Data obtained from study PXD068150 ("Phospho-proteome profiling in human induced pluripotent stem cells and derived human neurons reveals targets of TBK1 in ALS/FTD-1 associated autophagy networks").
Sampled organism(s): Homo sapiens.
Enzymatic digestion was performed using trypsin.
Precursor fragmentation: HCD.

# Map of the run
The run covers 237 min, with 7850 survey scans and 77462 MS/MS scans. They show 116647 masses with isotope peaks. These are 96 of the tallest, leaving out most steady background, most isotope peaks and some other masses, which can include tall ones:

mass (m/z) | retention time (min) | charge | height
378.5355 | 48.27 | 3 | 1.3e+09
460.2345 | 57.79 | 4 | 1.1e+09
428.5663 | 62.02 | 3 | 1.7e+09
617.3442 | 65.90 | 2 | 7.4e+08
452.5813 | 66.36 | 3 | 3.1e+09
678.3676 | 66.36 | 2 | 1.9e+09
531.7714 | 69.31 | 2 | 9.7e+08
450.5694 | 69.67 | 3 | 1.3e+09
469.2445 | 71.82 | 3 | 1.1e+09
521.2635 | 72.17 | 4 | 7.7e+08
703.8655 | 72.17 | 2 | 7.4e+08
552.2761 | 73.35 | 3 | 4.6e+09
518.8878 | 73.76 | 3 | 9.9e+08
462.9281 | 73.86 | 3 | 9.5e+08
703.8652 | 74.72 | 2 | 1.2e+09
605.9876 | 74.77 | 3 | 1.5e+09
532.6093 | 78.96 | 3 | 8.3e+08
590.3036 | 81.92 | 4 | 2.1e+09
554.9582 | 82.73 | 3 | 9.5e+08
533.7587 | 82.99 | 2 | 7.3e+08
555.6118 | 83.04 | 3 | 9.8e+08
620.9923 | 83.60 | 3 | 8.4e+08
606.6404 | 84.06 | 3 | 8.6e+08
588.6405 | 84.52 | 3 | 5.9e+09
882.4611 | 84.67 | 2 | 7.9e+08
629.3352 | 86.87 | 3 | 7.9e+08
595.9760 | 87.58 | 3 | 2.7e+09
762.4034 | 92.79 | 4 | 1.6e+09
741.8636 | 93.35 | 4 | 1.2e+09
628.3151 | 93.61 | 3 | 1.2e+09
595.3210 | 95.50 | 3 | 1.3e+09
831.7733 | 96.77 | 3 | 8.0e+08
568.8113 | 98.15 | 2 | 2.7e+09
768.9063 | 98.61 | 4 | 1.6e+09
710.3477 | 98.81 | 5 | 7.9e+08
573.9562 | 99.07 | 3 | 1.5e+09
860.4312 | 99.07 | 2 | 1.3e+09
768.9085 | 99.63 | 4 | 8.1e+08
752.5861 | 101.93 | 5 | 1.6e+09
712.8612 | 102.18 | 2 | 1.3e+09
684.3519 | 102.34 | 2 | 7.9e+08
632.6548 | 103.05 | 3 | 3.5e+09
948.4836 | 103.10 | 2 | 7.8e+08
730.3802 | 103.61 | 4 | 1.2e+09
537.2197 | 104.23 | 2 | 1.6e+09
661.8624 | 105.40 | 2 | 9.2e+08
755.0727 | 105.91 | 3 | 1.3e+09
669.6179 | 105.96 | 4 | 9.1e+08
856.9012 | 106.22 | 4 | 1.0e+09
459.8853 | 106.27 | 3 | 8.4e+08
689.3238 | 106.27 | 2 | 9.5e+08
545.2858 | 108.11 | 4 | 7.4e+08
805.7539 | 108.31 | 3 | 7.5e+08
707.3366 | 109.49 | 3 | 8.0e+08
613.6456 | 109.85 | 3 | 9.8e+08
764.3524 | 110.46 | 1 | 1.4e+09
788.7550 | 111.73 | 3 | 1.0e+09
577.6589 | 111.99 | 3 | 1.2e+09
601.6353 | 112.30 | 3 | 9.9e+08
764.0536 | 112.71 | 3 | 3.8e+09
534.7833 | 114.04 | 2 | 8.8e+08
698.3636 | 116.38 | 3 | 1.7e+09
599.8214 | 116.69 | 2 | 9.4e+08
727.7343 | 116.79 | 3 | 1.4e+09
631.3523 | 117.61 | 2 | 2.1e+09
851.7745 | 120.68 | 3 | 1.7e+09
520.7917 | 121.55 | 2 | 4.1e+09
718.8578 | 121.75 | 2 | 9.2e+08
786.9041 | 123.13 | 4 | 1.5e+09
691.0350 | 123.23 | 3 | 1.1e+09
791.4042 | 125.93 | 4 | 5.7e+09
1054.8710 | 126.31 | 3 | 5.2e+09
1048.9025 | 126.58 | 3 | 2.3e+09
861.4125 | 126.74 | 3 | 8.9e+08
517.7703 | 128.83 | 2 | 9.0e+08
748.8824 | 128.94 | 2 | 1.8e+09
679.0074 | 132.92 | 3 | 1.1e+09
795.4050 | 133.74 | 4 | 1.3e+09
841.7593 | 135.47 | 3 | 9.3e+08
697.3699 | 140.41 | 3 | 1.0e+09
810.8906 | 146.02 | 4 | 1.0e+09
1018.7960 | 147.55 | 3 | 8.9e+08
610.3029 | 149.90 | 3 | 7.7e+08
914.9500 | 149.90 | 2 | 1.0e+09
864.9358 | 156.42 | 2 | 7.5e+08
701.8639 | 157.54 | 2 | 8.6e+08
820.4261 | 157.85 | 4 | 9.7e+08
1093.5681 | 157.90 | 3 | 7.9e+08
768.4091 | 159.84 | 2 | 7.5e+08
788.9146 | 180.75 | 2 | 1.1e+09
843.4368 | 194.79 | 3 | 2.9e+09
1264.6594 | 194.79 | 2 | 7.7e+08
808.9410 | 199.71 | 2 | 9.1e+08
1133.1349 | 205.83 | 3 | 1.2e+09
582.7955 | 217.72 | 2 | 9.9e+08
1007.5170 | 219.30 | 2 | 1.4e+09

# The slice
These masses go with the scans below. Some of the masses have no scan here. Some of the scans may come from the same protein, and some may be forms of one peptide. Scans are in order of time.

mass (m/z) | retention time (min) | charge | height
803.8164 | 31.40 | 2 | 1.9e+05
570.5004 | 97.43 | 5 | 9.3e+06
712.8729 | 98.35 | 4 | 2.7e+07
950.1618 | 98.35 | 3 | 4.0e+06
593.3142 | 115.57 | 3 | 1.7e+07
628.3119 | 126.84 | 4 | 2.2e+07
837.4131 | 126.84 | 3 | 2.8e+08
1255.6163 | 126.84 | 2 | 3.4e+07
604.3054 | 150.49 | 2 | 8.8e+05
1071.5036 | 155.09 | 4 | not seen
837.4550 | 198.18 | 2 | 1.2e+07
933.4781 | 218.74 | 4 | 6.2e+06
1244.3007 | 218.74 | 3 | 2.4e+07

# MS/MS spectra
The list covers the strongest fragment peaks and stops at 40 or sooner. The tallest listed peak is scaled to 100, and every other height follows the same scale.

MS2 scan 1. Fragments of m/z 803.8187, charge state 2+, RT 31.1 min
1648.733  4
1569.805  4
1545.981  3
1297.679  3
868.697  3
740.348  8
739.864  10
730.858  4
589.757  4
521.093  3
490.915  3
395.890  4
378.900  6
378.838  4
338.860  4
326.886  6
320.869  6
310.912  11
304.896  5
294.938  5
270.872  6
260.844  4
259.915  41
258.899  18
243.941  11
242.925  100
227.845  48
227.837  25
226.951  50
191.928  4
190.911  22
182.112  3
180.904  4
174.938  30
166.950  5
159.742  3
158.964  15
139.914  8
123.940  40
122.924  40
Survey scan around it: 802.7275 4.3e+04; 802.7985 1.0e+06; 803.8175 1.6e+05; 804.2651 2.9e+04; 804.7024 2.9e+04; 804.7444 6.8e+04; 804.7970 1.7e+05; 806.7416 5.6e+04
Interpretation: unknown

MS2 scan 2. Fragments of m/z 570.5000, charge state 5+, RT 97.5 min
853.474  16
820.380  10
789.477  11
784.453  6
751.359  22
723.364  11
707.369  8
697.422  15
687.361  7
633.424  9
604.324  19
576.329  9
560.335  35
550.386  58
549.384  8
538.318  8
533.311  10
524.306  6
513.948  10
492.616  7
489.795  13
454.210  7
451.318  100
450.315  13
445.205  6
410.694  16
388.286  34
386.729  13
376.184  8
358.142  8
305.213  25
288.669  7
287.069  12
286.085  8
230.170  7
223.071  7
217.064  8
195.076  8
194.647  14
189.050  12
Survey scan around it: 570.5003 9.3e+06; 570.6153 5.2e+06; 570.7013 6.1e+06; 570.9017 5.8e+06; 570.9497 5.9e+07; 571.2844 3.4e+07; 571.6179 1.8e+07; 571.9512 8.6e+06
Interpretation: [TMTpro]-GK[TMTpro]S[Phospho]DSEDGEK[TMTpro]ENEK[TMTpro] 55%; [TMTpro]-GK[TMTpro]SDS[Phospho]EDGEK[TMTpro]ENEK[TMTpro] 5%; other 40%
Source protein: AP-3 complex subunit beta-1 (AP3B1, O00203), if the peptide is right
Fragment assignments for the first candidate:
  451.318 y1
  489.795 b4-H3PO4(2+)
  533.311 b5-H3PO4(2+)
  305.213 whole tag

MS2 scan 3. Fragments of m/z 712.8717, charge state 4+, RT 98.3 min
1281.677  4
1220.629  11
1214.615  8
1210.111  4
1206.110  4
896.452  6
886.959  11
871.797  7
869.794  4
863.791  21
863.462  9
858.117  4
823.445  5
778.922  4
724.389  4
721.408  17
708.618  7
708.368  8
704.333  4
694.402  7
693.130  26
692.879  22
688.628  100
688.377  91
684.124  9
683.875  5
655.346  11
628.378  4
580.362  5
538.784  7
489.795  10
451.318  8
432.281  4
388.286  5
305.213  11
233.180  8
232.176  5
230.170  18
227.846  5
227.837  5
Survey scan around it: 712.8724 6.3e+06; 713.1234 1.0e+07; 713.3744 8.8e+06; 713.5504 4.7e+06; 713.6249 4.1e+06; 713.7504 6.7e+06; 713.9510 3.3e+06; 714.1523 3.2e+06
Interpretation: [TMTpro]-GK[TMTpro]S[Phospho]DSEDGEK[TMTpro]ENEK[TMTpro] 99%
Source protein: AP-3 complex subunit beta-1 (AP3B1, O00203)
Fragment assignments:
  451.318 y1
  580.362 y2
  694.402 y3
  823.445 y4
  628.378 y5(2+)
  721.408 y7(2+)
  778.922 y8(2+)
  886.959 y10(2+)
  538.784 b4(2+)
  704.333 b7(2+)
  432.281 b3-H3PO4(2+)
  489.795 b4-H3PO4(2+)
  655.346 b7-H3PO4(2+)
  688.377 parent-H3PO4(4+)
  708.368 parent-H2O(4+)
  708.618 parent-NH3(4+)
  305.213 whole tag
  688.628 parent-H3PO4(4+) isotope

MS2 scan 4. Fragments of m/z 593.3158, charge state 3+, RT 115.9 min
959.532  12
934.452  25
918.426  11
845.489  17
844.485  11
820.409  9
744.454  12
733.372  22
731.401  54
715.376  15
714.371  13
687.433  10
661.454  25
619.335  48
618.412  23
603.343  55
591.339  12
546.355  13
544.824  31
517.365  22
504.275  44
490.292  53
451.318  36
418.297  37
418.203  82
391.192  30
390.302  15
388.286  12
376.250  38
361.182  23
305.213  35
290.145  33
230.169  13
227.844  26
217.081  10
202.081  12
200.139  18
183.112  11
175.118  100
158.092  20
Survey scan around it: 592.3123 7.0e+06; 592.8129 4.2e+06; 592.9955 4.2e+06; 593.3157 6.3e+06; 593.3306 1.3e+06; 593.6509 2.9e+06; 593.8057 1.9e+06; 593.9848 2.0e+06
Interpretation: [TMTpro]-ANENSNIQVLSER 99%
Source protein: Pre-mRNA 3'-end-processing factor FIP1 (FIP1L1, Q6UN15)
Fragment assignments:
  175.118 y1
  391.192 y3
  504.275 y4
  603.343 y5
  731.401 y6
  844.485 y7
  376.250 b1
  490.292 b2
  619.335 b3
  733.372 b4
  820.409 b5
  934.452 b6
  158.092 y1-NH3
  714.371 y6-NH3
  591.339 a3
  202.081 internal-NS
  217.081 internal-SE
  305.213 whole tag

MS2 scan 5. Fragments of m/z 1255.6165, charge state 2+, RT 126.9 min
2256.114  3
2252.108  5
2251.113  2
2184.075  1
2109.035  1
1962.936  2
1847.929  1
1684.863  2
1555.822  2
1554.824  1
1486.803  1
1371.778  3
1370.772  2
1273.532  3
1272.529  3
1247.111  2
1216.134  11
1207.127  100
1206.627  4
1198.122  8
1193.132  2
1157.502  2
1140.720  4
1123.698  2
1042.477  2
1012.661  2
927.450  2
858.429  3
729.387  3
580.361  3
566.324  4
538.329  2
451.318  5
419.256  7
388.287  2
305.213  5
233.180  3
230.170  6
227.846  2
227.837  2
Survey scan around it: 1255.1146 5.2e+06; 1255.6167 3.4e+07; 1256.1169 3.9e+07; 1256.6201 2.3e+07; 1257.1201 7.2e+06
Interpretation: [TMTpro]-NFYES[Phospho]DDDQK[TMTpro]EK[TMTpro] 99%
Source protein: AP-3 complex subunit beta-1 (AP3B1, O00203)
Fragment assignments:
  451.318 y1
  580.361 y2
  1012.661 y3
  1140.720 y4
  1370.772 y6
  419.256 b1
  566.324 b2
  729.387 b3
  858.429 b4
  1123.698 y4-NH3
  1554.824 y8-H3PO4
  927.450 b5-H3PO4
  1042.477 b6-H3PO4
  1157.502 b7-H3PO4
  1272.529 b8-H3PO4
  538.329 a2
  1206.627 parent-H3PO4(2+)
  1247.111 parent-NH3(2+)
  305.213 whole tag
  1273.532 b8-H3PO4 isotope
  1371.778 y6 isotope
  1555.822 y8-H3PO4 isotope

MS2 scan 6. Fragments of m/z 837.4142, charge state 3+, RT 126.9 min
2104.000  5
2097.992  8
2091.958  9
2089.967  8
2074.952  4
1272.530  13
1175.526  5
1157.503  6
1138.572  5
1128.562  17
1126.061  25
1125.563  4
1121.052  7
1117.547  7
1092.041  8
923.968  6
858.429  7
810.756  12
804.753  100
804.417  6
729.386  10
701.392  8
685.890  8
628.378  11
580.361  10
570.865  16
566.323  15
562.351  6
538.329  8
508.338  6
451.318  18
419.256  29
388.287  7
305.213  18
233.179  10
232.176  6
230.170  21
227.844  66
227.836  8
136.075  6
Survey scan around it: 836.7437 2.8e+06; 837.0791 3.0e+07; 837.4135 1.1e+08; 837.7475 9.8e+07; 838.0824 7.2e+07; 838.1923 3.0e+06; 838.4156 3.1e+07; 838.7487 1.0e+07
The same neutral mass as scan 5, in a different charge state and at about the same time. Shared peaks include that scan's b1, b2, b3, b4, y1 and y2.
Interpretation: [TMTpro]-NFYES[Phospho]DDDQK[TMTpro]EK[TMTpro] 99%
Source protein: AP-3 complex subunit beta-1 (AP3B1, O00203)
Fragment assignments:
  451.318 y1
  580.361 y2
  570.865 y4(2+)
  628.378 y5(2+)
  685.890 y6(2+)
  2091.958 y11
  419.256 b1
  566.323 b2
  729.386 b3
  858.429 b4
  562.351 y2-H2O
  923.968 y10-H3PO4(2+)
  2074.952 y11-NH3
  1157.503 b7-H3PO4
  1272.530 b8-H3PO4
  538.329 a2
  701.392 a3
  804.753 parent-H3PO4(3+)
  136.075 imm(Y)
  305.213 whole tag

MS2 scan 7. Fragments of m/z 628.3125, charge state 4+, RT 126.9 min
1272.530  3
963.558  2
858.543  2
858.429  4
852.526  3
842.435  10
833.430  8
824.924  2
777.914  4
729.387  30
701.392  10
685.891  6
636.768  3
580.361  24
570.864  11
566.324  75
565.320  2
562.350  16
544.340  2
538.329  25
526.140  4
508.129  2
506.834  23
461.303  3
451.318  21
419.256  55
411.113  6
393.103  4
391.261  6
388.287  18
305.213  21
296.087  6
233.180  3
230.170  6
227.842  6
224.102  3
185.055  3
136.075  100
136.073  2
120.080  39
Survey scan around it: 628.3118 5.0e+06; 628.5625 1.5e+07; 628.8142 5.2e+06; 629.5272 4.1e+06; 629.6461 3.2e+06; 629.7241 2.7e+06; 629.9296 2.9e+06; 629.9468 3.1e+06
Same neutral mass as scan 6, at another charge and at about the same time. Recurring here: that scan's b1, b2, b3, b4, y1, y2, y4(2+) and y6(2+).
Interpretation: [TMTpro]-NFYES[Phospho]DDDQK[TMTpro]EK[TMTpro] 99%
Source protein: AP-3 complex subunit beta-1 (AP3B1, O00203)
Fragment assignments:
  451.318 y1
  580.361 y2
  506.834 y3(2+)
  570.864 y4(2+)
  685.891 y6(2+)
  419.256 b1
  566.324 b2
  729.387 b3
  858.429 b4
  562.350 y2-H2O
  777.914 y8-H3PO4(2+)
  842.435 y9-H3PO4(2+)
  1272.530 b8-H3PO4
  391.261 a1
  538.329 a2
  701.392 a3
  120.080 imm(F)
  136.075 imm(Y)
  305.213 whole tag

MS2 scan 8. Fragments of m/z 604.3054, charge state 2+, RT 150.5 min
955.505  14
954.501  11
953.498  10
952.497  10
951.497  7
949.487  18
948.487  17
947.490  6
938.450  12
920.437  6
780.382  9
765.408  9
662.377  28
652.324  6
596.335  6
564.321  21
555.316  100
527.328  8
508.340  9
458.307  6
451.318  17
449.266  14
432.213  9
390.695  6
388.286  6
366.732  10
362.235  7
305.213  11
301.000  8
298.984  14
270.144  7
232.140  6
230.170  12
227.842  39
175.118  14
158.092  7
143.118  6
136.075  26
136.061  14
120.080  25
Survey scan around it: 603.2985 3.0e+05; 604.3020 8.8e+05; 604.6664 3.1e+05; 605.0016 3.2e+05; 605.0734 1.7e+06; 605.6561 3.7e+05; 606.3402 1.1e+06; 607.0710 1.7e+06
Interpretation: [TMTpro]-YDS[Phospho]LLGR 99%
Source protein: Protein phosphatase 1 regulatory subunit 12A (PPP1R12A, O14974)
Fragment assignments:
  175.118 y1
  232.140 y2
  458.307 y4
  158.092 y1-NH3
  527.328 y5-H3PO4
  652.324 b3-H3PO4
  765.408 b4-H3PO4
  555.316 parent-H3PO4(2+)
  136.075 imm(Y)
  305.213 whole tag

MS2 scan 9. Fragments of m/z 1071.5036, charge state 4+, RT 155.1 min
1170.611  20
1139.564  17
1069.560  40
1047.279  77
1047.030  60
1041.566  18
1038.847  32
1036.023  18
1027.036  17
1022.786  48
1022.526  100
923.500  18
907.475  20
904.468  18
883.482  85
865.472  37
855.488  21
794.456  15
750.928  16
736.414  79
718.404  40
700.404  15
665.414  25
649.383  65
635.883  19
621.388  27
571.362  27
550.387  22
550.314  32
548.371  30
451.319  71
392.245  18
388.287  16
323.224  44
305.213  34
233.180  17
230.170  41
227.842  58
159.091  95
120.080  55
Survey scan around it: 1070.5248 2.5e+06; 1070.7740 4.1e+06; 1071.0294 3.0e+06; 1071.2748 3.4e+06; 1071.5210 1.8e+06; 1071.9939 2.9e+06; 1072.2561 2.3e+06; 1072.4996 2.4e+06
Interpretation: [TMTpro]-STGVSFWTQDS[Phospho]DENEQEQQSDTEEGSNK[TMTpro]K[TMTpro] 45%; [TMTpro]-STGVSFWTQDSDENEQEQQS[Phospho]DTEEGSNK[TMTpro]K[TMTpro] 40%; other 15%
Source protein: Protein phosphatase 1 regulatory subunit 12A (PPP1R12A, O14974)
Fragment assignments for the first candidate:
  451.319 y1
  571.362 y5(2+)
  635.883 y6(2+)
  700.404 y7(2+)
  750.928 y8(2+)
  392.245 b1
  550.314 b3
  649.383 b4
  736.414 b5
  883.482 b6
  1069.560 b7
  1170.611 b8
  907.475 y11-NH3(2+)
  1036.023 y13-NH3(2+)
  718.404 b5-H2O
  865.472 b6-H2O
  621.388 a4
  855.488 a6
  1041.566 a7
  120.080 imm(F)
  159.091 imm(W)
  305.213 whole tag

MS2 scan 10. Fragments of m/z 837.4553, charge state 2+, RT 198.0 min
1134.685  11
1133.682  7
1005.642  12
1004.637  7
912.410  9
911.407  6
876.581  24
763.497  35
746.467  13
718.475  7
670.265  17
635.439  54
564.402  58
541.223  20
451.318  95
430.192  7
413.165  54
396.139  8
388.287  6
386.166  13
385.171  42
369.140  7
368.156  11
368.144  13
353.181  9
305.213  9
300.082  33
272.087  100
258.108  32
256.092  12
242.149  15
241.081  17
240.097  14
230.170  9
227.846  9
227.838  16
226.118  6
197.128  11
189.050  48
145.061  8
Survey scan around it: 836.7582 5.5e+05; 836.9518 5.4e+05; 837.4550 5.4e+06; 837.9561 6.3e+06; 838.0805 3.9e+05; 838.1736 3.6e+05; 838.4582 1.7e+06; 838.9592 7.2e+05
Interpretation: none found

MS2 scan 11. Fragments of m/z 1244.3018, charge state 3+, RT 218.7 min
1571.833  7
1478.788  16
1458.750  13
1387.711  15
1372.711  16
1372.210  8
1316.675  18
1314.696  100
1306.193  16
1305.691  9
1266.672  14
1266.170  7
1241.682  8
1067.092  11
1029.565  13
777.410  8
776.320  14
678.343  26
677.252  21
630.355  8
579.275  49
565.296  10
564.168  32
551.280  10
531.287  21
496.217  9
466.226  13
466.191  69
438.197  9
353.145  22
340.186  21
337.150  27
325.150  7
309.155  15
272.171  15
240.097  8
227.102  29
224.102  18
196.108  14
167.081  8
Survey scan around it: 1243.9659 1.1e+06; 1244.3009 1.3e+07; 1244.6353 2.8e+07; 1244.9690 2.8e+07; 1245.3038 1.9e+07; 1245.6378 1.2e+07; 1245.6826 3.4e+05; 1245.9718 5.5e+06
Interpretation: [Acetyl]-AGS[Phospho]PELVVLDPPWDK[TMTpro]ELAAGTESQALVSATPR 99%
Source protein: Kinetochore-associated protein NSL1 homolog (NSL1, Q96IY1)
Fragment assignments:
  272.171 y2
  531.287 y5
  630.355 y6
  1029.565 y10
  1316.675 y13
  1387.711 y14
  1458.750 y15
  1571.833 y16
  1067.092 y18(2+)
  1266.170 y21(2+)
  1314.696 y22(2+)
  1372.210 y23(2+)
  564.168 b5
  677.252 b6
  776.320 b7
  1305.691 y22-H2O(2+)
  1306.193 y22-NH3(2+)
  240.097 b3-H3PO4
  337.150 b4-H3PO4
  466.191 b5-H3PO4
  579.275 b6-H3PO4
  678.343 b7-H3PO4
  777.410 b8-H3PO4
  227.102 internal-PE
  340.186 internal-PEL
  496.217 internal-DPPW
  1266.672 y21(2+) isotope
  1372.711 y23(2+) isotope

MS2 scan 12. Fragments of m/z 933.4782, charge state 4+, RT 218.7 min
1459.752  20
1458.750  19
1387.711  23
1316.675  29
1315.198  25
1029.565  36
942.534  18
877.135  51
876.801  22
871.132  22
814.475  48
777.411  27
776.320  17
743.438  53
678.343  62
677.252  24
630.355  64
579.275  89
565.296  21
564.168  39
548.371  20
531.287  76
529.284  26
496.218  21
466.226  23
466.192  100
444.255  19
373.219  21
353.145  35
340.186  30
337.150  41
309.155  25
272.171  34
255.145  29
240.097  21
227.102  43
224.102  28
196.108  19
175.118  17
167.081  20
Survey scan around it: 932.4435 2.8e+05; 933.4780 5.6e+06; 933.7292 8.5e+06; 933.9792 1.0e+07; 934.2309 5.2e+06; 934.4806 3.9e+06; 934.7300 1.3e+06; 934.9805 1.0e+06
Same neutral mass as scan 11, at another charge and at about the same time. Recurring here: that scan's b7, y2, y5, y6, y10, y13, y14 and y15.
Interpretation: [Acetyl]-AGS[Phospho]PELVVLDPPWDK[TMTpro]ELAAGTESQALVSATPR 99%
Source protein: Kinetochore-associated protein NSL1 homolog (NSL1, Q96IY1)
Fragment assignments:
  175.118 y1
  272.171 y2
  373.219 y3
  444.255 y4
  531.287 y5
  630.355 y6
  743.438 y7
  814.475 y8
  942.534 y9
  1029.565 y10
  1316.675 y13
  1387.711 y14
  1458.750 y15
  876.801 y22(3+)
  564.168 b5
  677.252 b6
  776.320 b7
  255.145 y2-NH3
  240.097 b3-H3PO4
  337.150 b4-H3PO4
  466.192 b5-H3PO4
  579.275 b6-H3PO4
  678.343 b7-H3PO4
  777.411 b8-H3PO4
  227.102 internal-PE
  340.186 internal-PEL
  496.218 internal-DPPW
  877.135 y22(3+) isotope
  1459.752 y15 isotope

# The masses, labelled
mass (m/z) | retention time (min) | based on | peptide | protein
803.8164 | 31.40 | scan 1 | unknown | -
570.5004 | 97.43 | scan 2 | [TMTpro]-GK[TMTpro]S[Phospho]DSEDGEK[TMTpro]ENEK[TMTpro] (uncertain) | AP3B1, if the peptide is right
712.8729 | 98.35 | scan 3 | [TMTpro]-GK[TMTpro]S[Phospho]DSEDGEK[TMTpro]ENEK[TMTpro] | AP3B1
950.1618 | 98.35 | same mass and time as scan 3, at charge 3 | [TMTpro]-GK[TMTpro]S[Phospho]DSEDGEK[TMTpro]ENEK[TMTpro] | AP3B1
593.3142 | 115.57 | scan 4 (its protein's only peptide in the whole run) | [TMTpro]-ANENSNIQVLSER | FIP1L1 (rests on one peptide)
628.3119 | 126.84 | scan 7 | [TMTpro]-NFYES[Phospho]DDDQK[TMTpro]EK[TMTpro] | AP3B1
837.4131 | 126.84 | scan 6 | [TMTpro]-NFYES[Phospho]DDDQK[TMTpro]EK[TMTpro] | AP3B1
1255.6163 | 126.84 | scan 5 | [TMTpro]-NFYES[Phospho]DDDQK[TMTpro]EK[TMTpro] | AP3B1
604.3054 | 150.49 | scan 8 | [TMTpro]-YDS[Phospho]LLGR | PPP1R12A
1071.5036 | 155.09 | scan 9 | [TMTpro]-STGVSFWTQDS[Phospho]DENEQEQQSDTEEGSNK[TMTpro]K[TMTpro] (site uncertain) | PPP1R12A
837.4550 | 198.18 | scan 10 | unknown | -
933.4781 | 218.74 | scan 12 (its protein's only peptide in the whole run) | [Acetyl]-AGS[Phospho]PELVVLDPPWDK[TMTpro]ELAAGTESQALVSATPR | NSL1 (rests on one peptide)
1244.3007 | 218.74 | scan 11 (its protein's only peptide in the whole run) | [Acetyl]-AGS[Phospho]PELVVLDPPWDK[TMTpro]ELAAGTESQALVSATPR | NSL1 (rests on one peptide)

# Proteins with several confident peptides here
- Scans 3, 5, 6 and 7: 2 peptides of AP-3 complex subunit beta-1 (AP3B1, O00203). These scans cover residues 272-283 and 748-761 of its 1094 residues. Scan 2 may belong here too.
- Scans 8 and 9: 2 peptides of Protein phosphatase 1 regulatory subunit 12A (PPP1R12A, O14974). These scans cover residues 852-880 and 901-907 of its 1030 residues.